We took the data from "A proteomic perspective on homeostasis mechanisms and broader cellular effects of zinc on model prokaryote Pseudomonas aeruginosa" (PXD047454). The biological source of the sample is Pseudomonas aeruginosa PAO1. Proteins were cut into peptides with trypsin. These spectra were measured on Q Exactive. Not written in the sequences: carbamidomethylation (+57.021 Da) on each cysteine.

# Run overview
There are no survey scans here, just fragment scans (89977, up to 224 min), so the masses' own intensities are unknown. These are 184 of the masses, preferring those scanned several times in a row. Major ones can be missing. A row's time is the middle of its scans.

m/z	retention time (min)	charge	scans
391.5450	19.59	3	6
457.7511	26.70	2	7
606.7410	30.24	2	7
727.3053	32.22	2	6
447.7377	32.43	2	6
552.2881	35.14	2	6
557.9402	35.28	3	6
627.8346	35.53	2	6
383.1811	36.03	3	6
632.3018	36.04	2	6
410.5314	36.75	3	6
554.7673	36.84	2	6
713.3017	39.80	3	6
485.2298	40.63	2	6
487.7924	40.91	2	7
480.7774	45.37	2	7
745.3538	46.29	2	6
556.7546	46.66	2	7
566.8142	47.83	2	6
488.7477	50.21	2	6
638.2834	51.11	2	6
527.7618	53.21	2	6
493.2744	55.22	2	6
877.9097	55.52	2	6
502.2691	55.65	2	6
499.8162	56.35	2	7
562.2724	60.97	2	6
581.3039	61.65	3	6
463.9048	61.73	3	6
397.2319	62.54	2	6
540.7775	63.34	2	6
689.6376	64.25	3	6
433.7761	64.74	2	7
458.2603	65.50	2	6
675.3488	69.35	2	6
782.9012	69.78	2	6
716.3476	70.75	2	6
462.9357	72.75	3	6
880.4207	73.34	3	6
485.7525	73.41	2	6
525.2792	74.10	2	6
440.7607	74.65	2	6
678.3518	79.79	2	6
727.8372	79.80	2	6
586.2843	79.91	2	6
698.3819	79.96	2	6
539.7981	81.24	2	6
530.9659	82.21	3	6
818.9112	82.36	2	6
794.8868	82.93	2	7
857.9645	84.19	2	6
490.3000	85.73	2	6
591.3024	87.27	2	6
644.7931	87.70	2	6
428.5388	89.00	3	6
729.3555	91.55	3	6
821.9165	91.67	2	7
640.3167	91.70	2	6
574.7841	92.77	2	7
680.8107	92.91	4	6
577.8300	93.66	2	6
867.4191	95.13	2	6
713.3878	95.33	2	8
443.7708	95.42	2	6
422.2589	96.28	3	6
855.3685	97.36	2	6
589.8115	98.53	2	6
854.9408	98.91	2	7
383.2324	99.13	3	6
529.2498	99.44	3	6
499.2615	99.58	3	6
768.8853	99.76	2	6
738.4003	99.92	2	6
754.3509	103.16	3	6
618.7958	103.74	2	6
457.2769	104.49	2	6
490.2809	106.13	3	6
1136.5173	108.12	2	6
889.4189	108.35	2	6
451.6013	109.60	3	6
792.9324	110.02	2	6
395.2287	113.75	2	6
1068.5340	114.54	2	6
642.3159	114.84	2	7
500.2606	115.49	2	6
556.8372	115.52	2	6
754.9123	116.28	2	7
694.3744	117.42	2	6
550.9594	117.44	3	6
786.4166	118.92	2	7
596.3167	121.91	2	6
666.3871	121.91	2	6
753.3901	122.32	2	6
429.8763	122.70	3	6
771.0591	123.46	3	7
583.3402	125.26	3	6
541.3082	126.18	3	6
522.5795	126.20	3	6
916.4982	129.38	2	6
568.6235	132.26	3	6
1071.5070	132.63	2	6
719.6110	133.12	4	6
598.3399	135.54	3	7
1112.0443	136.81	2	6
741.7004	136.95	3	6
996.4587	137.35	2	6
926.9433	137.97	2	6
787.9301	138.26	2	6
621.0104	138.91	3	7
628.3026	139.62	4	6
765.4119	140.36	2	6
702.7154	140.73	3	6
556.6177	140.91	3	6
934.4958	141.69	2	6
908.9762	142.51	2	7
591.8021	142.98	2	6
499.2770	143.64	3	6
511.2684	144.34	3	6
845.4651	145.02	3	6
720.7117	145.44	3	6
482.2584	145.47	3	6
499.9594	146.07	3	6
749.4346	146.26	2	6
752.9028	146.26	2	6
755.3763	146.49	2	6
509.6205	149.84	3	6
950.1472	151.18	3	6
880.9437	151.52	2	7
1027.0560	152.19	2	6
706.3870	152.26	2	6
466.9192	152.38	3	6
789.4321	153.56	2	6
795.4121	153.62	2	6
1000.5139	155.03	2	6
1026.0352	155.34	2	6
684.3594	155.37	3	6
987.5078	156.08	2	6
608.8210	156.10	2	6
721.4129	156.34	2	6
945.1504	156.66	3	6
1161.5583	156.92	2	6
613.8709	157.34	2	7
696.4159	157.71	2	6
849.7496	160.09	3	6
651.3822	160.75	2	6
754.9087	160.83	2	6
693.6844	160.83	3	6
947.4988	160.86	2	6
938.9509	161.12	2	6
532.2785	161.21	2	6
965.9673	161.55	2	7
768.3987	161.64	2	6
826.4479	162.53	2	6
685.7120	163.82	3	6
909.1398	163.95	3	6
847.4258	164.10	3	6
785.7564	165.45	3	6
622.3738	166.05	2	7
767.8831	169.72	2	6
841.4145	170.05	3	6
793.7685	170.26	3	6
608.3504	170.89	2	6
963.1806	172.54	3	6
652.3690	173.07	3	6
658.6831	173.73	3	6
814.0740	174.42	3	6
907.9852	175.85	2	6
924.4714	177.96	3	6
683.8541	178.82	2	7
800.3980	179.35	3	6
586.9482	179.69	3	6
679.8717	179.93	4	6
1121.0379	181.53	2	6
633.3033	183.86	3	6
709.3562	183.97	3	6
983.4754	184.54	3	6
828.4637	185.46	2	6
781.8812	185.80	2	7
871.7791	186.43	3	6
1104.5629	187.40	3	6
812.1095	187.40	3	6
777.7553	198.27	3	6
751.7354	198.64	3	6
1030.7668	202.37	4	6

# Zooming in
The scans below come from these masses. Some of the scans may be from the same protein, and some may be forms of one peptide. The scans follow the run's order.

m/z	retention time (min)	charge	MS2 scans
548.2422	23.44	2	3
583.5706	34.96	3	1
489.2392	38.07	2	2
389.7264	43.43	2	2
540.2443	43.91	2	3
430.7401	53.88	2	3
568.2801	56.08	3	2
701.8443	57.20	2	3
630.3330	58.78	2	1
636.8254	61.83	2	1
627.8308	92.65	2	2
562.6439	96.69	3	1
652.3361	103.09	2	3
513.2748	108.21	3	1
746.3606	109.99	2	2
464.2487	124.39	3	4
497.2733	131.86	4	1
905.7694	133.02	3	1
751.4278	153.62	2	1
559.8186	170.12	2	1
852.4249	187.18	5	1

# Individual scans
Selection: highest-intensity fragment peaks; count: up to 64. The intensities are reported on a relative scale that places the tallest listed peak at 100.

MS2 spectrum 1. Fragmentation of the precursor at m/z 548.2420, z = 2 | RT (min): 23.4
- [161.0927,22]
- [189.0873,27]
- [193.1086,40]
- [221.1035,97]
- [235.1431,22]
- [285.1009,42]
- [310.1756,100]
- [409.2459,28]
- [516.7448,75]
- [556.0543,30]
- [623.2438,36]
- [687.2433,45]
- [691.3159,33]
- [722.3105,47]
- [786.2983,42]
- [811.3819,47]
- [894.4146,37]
Putative peptide: HM[+15.9949]SAEDVYK
Confidence: very likely
Peak labels: 221.10 = b_2-CH4SO | 285.10 = b_2 | 310.18 = y_2 | 409.25 = y_3 | 623.24 = b_6-CH4SO | 687.24 = b_6 | 722.31 = b_7-CH4SO | 786.30 = b_7 | 811.38 = y_7 | 894.41 = y_8-CH4SO

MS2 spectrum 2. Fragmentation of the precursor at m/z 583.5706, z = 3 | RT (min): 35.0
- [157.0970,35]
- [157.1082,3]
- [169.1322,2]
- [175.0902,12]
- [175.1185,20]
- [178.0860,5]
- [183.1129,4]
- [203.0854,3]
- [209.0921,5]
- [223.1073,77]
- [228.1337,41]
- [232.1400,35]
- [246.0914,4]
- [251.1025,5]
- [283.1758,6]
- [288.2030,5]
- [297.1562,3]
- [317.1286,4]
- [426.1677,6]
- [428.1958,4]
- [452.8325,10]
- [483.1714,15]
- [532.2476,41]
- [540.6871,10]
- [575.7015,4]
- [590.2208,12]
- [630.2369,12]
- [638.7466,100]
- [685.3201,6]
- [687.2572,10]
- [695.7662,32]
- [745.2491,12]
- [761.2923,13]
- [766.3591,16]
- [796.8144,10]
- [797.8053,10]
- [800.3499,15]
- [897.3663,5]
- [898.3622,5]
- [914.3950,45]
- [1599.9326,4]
Putative peptide: no reliable match

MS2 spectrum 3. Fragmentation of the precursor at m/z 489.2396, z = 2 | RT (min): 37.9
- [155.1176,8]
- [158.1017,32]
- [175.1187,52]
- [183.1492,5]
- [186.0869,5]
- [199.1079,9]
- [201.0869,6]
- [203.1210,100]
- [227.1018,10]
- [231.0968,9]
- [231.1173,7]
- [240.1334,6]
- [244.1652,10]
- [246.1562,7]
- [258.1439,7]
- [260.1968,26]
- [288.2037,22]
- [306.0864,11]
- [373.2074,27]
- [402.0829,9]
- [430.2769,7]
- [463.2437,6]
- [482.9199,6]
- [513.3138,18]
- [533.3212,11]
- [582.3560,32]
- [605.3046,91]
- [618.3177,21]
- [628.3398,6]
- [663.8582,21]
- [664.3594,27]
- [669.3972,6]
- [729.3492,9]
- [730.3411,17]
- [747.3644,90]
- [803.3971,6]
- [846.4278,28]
Putative peptide: MVENSELR
Confidence: near certain
Peak labels: 175.12 = y_1 | 203.12 = a_2 | 231.12 = b_2 | 288.20 = y_2 | 618.32 = y_5 | 729.35 = y_6-H2O | 730.34 = y_6-NH3 | 747.36 = y_6 | 846.43 = y_7

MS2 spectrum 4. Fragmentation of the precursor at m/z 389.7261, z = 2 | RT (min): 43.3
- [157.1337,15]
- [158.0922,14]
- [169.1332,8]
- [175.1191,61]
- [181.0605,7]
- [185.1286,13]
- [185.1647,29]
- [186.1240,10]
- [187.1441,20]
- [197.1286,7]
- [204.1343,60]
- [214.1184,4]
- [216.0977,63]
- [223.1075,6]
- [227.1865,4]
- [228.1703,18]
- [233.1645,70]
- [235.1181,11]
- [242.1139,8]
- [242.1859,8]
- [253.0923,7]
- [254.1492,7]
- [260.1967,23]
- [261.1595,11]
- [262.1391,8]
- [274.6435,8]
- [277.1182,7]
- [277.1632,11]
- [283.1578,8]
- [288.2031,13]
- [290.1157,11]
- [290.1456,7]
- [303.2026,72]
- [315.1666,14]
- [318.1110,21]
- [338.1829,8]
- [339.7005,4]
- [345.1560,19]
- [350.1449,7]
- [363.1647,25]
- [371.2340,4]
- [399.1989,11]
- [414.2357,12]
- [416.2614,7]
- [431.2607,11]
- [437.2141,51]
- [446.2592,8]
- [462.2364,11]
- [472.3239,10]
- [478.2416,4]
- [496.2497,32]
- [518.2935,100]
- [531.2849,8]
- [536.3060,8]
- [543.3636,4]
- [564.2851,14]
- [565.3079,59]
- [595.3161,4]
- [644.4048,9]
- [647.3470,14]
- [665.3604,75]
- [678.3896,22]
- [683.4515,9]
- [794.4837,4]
Putative peptide: IFSQVGK
Confidence: very likely
Peak labels: 186.12 = y_2-H2O | 204.13 = y_2 | 233.16 = a_2 | 261.16 = b_2 | 303.20 = y_3 | 315.17 = internal SQV | 345.16 = internal FSQ-H2O | 363.16 = internal FSQ | 414.24 = y_4-NH3 | 431.26 = y_4 | 462.24 = internal FSQV | 518.29 = y_5 | 647.35 = y_6-H2O | 665.36 = y_6

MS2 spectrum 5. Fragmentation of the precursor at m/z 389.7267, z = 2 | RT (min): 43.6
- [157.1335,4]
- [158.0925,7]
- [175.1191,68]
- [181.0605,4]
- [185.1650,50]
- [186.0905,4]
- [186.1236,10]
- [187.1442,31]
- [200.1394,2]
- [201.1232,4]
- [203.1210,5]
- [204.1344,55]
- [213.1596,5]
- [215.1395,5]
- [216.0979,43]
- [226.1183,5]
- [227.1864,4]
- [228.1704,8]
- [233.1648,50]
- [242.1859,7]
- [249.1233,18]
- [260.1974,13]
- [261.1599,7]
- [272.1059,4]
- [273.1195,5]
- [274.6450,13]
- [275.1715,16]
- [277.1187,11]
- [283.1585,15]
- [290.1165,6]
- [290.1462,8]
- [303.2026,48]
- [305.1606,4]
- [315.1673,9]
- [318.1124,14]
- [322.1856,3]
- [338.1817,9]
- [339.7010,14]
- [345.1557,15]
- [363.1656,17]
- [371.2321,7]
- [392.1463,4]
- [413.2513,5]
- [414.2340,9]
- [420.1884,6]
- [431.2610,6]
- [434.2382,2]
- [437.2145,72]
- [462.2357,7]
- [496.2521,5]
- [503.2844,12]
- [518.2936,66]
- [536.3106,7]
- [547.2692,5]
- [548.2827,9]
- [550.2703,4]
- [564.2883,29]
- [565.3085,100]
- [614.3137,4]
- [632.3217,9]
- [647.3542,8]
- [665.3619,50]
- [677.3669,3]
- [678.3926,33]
Same precursor as scan 4 and at about the same time. The peaks in common include that scan's b_2, y_2, y_3, y_4, y_5 and y_6.
Putative peptide: IFSQVGK
Confidence: very likely
Peak labels: 186.12 = y_2-H2O | 204.13 = y_2 | 233.16 = a_2 | 261.16 = b_2 | 303.20 = y_3 | 315.17 = internal SQV | 345.16 = internal FSQ-H2O | 363.17 = internal FSQ | 413.25 = y_4-H2O | 414.23 = y_4-NH3 | 431.26 = y_4 | 462.24 = internal FSQV | 518.29 = y_5 | 647.35 = y_6-H2O | 665.36 = y_6

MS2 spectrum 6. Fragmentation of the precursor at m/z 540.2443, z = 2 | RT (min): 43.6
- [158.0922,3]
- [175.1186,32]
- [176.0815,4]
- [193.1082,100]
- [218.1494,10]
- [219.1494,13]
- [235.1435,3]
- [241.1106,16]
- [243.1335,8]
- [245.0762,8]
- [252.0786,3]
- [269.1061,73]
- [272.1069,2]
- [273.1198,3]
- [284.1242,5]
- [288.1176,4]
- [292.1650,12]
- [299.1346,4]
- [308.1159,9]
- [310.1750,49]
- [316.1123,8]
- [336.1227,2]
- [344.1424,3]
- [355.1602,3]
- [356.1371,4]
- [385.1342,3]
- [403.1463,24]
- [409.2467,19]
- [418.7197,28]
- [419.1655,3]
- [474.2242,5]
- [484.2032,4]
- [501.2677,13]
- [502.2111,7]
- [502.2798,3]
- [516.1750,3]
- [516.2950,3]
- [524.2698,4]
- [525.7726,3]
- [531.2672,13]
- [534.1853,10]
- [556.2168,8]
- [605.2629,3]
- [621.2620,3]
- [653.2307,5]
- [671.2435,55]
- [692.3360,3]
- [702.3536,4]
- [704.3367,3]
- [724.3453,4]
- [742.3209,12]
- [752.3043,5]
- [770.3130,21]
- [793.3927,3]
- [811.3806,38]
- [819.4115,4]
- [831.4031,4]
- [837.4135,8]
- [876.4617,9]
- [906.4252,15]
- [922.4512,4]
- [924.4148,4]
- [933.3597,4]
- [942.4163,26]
Relative to scan 1, the neutral mass is about 16.00 Da lighter. The peaks in common include scan 1's y_2, y_3 and y_7. Shifted by that mass: scan 1's b_2 to 269.11, b_6 to 671.24, b_7 to 770.31.
Putative peptide: HMSAEDVYK
Confidence: near certain
Peak labels: 241.11 = a_2 | 245.08 = internal ED | 269.11 = b_2 | 288.12 = internal SAE | 292.17 = y_2-H2O | 310.18 = y_2 | 316.11 = internal AED | 336.12 = b_6++ | 344.14 = internal EDV | 356.14 = b_3 | 403.15 = internal SAED | 409.25 = y_3 | 524.27 = y_4 | 556.22 = b_5 | 653.23 = b_6-H2O | 671.24 = b_6 | 724.35 = y_6 | 742.32 = a_7 | 752.30 = b_7-H2O | 770.31 = b_7 | 811.38 = y_7 | 924.41 = y_8-H2O | 942.42 = y_8

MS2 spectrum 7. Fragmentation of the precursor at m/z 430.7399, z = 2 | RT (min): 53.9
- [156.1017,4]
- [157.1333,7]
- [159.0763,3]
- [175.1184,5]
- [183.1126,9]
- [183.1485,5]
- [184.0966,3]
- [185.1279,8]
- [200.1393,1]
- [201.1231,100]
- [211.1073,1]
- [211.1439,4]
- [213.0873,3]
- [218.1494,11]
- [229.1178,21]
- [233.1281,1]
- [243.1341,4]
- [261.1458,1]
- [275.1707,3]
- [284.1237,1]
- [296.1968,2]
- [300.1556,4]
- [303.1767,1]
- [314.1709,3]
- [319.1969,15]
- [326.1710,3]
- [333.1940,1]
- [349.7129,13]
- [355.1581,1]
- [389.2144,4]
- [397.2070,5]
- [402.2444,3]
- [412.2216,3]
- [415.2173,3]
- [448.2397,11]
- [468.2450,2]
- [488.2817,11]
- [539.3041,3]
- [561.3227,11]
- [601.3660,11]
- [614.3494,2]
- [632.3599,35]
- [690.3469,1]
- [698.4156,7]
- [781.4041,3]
Putative peptide: DLAIETAK
Confidence: near certain
Peak labels: 157.13 = internal LA-CO | 185.13 = internal LA | 200.14 = y_2-H2O | 201.12 = a_2 | 211.11 = b_2-H2O | 218.15 = y_2 | 229.12 = b_2 | 243.13 = internal IE | 300.16 = b_3 | 314.17 = internal AIE | 319.20 = y_3 | 415.22 = internal AIET | 448.24 = y_4 | 561.32 = y_5 | 614.35 = y_6-H2O | 632.36 = y_6

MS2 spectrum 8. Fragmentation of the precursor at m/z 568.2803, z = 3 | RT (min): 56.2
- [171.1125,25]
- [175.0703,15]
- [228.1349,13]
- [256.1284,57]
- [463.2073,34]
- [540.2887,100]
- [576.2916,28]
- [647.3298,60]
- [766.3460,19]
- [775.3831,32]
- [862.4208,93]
Putative peptide: not identified
Some peaks fit a peptide that may have been co-isolated: SSVSQALCQR (2+, m/z 568.28): 175.07 = b_2 | 463.21 = y_3 | 576.29 = y_4 | 647.33 = y_5 | 775.38 = y_6 | 862.42 = y_7

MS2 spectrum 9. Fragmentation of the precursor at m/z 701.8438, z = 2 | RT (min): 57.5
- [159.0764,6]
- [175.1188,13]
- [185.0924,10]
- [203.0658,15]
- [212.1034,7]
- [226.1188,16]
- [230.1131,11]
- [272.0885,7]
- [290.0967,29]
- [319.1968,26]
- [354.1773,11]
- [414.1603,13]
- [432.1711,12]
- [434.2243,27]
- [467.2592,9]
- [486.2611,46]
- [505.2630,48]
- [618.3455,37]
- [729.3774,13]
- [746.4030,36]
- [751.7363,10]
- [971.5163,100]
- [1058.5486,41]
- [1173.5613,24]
Putative peptide: AASDSPQQLADTAK
Confidence: near certain
Peak labels: 159.08 = internal AS | 185.09 = internal SP | 203.07 = internal SD | 212.10 = b_3-H2O | 226.12 = internal PQ | 230.11 = b_3 | 272.09 = internal SDS-H2O | 290.10 = internal SDS | 319.20 = y_3 | 354.18 = internal PQQ | 414.16 = b_5-H2O | 432.17 = b_5 | 434.22 = y_4 | 467.26 = internal PQQL | 486.26 = y_9++ | 505.26 = y_5 | 618.35 = y_6 | 729.38 = y_7-NH3 | 746.40 = y_7 | 971.52 = y_9 | 1058.55 = y_10

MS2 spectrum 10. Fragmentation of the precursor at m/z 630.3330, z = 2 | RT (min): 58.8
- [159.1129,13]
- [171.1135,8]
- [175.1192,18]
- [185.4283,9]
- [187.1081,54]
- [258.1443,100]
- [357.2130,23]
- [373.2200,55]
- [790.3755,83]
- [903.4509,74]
Putative peptide: SVAVIGASSDPTR
Confidence: near certain
Peak labels: 159.11 = a_2 | 171.11 = internal VA | 175.12 = y_1 | 187.11 = b_2 | 258.14 = b_3 | 357.21 = b_4 | 373.22 = y_3 | 790.38 = y_8 | 903.45 = y_9

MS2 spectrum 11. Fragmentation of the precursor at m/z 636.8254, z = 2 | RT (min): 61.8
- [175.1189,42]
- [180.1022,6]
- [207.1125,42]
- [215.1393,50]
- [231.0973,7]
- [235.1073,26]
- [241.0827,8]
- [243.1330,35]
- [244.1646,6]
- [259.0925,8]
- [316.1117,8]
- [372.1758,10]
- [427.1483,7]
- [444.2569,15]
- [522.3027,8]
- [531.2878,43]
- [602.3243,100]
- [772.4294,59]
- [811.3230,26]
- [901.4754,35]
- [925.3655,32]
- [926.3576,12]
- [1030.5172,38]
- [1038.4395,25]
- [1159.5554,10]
Putative peptide: LEEEGIASPTAR
Confidence: near certain
Peak labels: 175.12 = y_1 | 215.14 = a_2 | 231.10 = internal EE-CO | 241.08 = internal EE-H2O | 243.13 = b_2 | 259.09 = internal EE | 316.11 = internal EEG | 372.18 = b_3 | 444.26 = y_4 | 531.29 = y_5 | 602.32 = y_6 | 772.43 = y_8 | 901.48 = y_9 | 1030.52 = y_10 | 1159.56 = y_11

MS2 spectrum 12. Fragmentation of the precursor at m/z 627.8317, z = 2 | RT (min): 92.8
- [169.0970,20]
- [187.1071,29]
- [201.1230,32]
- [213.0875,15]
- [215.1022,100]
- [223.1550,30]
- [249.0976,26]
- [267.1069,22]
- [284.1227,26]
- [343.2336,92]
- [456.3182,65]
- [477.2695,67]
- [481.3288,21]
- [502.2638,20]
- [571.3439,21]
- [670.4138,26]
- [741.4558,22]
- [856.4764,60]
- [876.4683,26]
Putative peptide: VDSPDAVDLPVK
Confidence: near certain
Peak labels: 187.11 = a_2 | 213.09 = internal PD | 215.10 = b_2 | 284.12 = b_3-H2O | 343.23 = y_3 | 456.32 = y_4 | 477.27 = y_9++ | 571.34 = y_5 | 670.41 = y_6 | 741.46 = y_7 | 856.48 = y_8

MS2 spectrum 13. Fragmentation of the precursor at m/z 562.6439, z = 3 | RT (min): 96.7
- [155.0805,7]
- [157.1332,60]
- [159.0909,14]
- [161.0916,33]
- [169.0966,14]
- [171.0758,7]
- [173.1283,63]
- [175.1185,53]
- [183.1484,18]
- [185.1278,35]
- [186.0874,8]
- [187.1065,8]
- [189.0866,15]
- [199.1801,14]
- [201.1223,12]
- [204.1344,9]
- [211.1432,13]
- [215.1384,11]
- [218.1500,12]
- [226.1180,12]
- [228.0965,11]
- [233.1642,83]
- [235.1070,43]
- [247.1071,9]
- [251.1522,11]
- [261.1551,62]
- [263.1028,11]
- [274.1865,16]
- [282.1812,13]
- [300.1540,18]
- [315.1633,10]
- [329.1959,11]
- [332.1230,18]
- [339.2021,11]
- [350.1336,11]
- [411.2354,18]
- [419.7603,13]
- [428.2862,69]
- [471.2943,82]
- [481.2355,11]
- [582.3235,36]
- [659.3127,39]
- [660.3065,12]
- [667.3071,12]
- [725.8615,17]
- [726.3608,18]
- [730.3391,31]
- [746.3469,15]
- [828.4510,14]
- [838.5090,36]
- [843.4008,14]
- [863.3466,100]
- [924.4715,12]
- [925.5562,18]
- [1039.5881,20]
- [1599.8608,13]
Putative peptide: LADFSINSPQGKPLAK
Confidence: very likely
Peak labels: 157.13 = a_2 | 185.13 = b_2 | 201.12 = y_2-NH3 | 218.15 = y_2 | 282.18 = internal PLA | 300.15 = b_3 | 315.16 = internal SIN | 332.12 = internal DFS-H2O | 350.13 = internal DFS | 411.24 = internal PQGK | 419.76 = y_8++ | 428.29 = y_4 | 838.51 = y_8 | 925.56 = y_9 | 1039.59 = y_10

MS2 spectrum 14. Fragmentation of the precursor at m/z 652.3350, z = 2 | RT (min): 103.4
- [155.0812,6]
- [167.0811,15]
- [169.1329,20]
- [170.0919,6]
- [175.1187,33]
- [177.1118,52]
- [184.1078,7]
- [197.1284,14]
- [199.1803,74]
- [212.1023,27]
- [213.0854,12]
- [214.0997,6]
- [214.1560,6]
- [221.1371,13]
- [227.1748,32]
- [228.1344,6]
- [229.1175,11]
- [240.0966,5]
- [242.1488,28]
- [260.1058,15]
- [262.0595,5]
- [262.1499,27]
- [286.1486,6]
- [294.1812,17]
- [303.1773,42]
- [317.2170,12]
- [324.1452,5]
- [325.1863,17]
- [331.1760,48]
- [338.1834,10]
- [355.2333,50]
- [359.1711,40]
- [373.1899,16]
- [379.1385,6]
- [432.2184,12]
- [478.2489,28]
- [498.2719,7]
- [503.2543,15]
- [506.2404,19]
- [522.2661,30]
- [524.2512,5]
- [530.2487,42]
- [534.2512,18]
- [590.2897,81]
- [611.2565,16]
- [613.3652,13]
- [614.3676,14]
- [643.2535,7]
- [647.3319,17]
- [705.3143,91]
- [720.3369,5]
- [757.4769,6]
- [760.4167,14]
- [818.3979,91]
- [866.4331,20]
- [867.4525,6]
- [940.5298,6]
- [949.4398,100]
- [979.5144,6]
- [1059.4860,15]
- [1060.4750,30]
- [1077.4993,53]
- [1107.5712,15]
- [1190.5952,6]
Putative peptide: ILQMLDSAEQR
Confidence: near certain
Peak labels: 175.12 = y_1 | 199.18 = a_2 | 214.16 = internal LQ-CO | 227.17 = b_2 | 229.12 = internal LD | 242.15 = internal LQ | 260.11 = internal QM | 286.15 = y_2-NH3 | 303.18 = y_2 | 355.23 = b_3 | 373.19 = internal LQM | 432.22 = y_3 | 503.25 = y_4 | 530.25 = y_9-H2O++ | 590.29 = y_5 | 705.31 = y_6 | 818.40 = y_7 | 949.44 = y_8 | 1059.49 = y_9-H2O | 1060.48 = y_9-NH3 | 1077.50 = y_9

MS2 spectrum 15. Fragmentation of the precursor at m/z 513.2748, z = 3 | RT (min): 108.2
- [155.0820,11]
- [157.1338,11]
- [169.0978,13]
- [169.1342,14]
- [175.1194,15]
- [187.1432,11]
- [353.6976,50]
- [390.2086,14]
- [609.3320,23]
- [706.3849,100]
Putative peptide: unknown

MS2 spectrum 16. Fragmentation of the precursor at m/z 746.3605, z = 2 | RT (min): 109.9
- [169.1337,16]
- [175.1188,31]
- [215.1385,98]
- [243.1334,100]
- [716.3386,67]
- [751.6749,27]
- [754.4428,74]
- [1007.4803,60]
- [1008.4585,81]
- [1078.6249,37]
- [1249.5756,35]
Putative peptide: LELEYQNTYYR
Confidence: very likely
Peak labels: 175.12 = y_1 | 215.14 = a_2 | 243.13 = b_2 | 716.34 = y_5 | 1249.58 = y_9

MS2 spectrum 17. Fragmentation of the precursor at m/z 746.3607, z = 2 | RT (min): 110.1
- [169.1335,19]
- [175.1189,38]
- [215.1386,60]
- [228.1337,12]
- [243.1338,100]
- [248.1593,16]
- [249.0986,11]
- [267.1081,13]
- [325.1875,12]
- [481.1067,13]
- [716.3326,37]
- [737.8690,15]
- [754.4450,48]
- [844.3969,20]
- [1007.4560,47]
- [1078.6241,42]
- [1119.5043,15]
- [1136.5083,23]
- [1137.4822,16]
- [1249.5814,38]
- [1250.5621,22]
The same precursor as scan 16 and at about the same time. Shared peaks include that scan's b_2, y_1, y_5 and y_9.
Putative peptide: LELEYQNTYYR
Confidence: near certain
Peak labels: 175.12 = y_1 | 215.14 = a_2 | 243.13 = b_2 | 716.33 = y_5 | 844.40 = y_6 | 1007.46 = y_7 | 1136.51 = y_8 | 1249.58 = y_9

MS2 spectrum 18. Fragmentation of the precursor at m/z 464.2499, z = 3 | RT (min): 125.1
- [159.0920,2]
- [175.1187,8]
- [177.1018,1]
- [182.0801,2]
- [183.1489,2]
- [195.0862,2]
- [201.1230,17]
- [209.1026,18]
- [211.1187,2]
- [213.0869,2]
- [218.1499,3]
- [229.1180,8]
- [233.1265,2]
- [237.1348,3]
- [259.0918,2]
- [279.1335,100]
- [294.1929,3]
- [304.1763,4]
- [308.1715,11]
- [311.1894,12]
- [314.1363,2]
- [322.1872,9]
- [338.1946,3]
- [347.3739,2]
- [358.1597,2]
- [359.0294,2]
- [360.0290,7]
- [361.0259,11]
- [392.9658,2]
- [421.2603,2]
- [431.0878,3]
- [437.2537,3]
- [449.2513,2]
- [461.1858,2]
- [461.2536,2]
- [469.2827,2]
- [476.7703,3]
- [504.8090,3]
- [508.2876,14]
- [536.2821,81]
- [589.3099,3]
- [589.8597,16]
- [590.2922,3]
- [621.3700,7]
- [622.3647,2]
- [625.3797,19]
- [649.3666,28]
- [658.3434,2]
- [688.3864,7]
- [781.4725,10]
Putative peptide: none found

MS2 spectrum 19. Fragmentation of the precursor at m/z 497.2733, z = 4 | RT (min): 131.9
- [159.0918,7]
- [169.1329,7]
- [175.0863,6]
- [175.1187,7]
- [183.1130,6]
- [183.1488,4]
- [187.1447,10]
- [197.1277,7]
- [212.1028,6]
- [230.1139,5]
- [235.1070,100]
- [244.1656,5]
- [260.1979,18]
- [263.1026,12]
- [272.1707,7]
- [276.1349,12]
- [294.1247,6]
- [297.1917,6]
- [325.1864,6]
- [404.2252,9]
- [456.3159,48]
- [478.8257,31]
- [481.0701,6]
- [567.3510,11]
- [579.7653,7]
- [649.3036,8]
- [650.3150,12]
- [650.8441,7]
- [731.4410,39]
Putative peptide: not identified

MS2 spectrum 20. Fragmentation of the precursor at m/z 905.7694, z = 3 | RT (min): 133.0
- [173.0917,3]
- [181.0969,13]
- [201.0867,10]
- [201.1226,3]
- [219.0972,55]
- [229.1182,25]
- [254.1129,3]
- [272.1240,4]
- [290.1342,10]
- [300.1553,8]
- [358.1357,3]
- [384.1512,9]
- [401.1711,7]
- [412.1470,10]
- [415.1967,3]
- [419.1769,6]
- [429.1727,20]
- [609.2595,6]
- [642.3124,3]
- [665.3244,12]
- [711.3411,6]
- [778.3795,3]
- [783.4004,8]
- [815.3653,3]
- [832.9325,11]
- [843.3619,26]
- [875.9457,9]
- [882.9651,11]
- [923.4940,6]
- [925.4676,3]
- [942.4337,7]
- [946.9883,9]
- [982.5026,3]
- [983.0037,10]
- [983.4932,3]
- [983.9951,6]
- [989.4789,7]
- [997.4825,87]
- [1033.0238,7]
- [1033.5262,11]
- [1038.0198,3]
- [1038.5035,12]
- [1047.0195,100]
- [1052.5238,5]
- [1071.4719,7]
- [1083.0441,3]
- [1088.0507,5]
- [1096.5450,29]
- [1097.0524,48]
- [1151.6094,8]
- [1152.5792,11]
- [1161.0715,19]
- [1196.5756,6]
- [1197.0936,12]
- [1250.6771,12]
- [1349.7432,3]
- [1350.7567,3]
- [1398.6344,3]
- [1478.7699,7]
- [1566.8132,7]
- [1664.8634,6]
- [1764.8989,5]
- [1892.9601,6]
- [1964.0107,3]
Putative peptide: unassigned

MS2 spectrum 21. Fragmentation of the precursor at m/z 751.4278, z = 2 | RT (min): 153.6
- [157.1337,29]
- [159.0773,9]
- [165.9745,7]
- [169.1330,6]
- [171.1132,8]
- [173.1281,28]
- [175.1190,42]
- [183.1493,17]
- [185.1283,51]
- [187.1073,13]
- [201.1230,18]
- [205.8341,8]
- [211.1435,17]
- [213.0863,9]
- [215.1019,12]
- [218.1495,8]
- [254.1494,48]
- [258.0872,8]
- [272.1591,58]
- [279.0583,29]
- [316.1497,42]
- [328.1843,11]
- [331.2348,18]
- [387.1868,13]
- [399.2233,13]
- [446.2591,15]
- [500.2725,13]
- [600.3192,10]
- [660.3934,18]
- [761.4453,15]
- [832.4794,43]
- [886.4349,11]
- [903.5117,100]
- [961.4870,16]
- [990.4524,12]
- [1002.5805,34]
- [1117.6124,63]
Putative peptide: LASLDVAATTLDLAK
Confidence: near certain
Peak labels: 157.13 = a_2 | 159.08 = internal AS | 171.11 = internal VA | 185.13 = b_2 | 187.11 = internal DV-CO | 201.12 = y_2-NH3 | 215.10 = internal DV | 218.15 = y_2 | 254.15 = b_3-H2O | 272.16 = b_3 | 316.15 = internal SLD | 328.18 = internal LDV | 331.23 = y_3 | 387.19 = internal ASLD | 399.22 = internal LDVA | 446.26 = y_4 | 500.27 = b_5 | 660.39 = y_6 | 761.45 = y_7 | 832.48 = y_8 | 903.51 = y_9 | 1002.58 = y_10 | 1117.61 = y_11

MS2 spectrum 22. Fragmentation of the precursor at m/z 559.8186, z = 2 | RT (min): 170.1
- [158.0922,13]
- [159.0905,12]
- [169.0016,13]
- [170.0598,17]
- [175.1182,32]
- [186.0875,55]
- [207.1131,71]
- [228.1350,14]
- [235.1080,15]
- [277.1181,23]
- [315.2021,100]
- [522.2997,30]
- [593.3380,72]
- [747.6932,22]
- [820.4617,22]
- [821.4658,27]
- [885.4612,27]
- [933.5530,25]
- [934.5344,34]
Putative peptide: GQLNLASLFR
Confidence: near certain
Peak labels: 158.09 = a_2 | 175.12 = y_1 | 186.09 = b_2 | 522.30 = y_4 | 593.34 = y_5 | 820.46 = y_7 | 933.55 = y_8

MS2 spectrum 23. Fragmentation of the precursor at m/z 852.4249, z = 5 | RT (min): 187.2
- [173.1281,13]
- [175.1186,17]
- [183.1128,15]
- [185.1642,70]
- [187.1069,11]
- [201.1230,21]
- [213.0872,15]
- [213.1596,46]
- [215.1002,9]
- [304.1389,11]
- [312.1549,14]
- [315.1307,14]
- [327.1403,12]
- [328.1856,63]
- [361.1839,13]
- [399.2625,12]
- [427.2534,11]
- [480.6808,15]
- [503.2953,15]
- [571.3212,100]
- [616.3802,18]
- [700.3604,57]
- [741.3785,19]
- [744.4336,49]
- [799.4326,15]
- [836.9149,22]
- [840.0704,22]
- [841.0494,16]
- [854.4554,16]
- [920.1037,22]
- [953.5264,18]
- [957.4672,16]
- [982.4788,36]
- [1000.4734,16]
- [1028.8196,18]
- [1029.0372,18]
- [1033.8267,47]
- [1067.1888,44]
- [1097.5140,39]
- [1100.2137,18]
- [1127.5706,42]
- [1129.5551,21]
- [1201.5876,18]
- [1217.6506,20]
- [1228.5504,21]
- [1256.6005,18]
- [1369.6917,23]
Putative peptide: none found

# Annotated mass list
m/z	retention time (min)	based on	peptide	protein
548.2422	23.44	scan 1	HM[+15.9949]SAEDVYK	fur
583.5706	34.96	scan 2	not assigned	-
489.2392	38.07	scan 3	MVENSELR	fur
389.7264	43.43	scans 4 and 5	IFSQVGK	-
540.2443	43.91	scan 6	HMSAEDVYK	fur
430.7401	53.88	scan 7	DLAIETAK	Osmotically-inducible protein Y (Q9HV60)
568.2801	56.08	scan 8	not assigned	-
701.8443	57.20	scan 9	AASDSPQQLADTAK	DUF748 domain-containing protein (Q9HV64)
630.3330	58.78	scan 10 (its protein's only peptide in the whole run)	SVAVIGASSDPTR	pauA (rests on one peptide)
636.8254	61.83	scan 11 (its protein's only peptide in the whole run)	LEEEGIASPTAR	murB (rests on one peptide)
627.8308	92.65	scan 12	VDSPDAVDLPVK	DUF748 domain-containing protein (Q9HV64)
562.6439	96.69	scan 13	LADFSINSPQGKPLAK	DUF748 domain-containing protein (Q9HV64)
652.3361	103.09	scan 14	ILQMLDSAEQR	fur
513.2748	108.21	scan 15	not assigned	-
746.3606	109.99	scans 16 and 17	LELEYQNTYYR	DUF748 domain-containing protein (Q9HV64)
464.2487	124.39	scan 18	not assigned	-
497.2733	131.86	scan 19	not assigned	-
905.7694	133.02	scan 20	not assigned	-
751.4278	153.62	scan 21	LASLDVAATTLDLAK	DUF748 domain-containing protein (Q9HV64)
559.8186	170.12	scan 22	GQLNLASLFR	DUF748 domain-containing protein (Q9HV64)
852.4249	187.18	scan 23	not assigned	-

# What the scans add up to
- Scans 1, 3, 6 and 14: 3 peptides of Ferric uptake regulation protein (fur, Q03456). These scans cover residues 1-8 and 21-40 of its 134 residues.
- Scans 9, 12, 13, 16, 17, 21 and 22: 6 peptides of DUF748 domain-containing protein (PA4735, Q9HV64). These scans cover residues 115-124, 270-300, 445-458, 827-838 and 957-967 of its 1088 residues.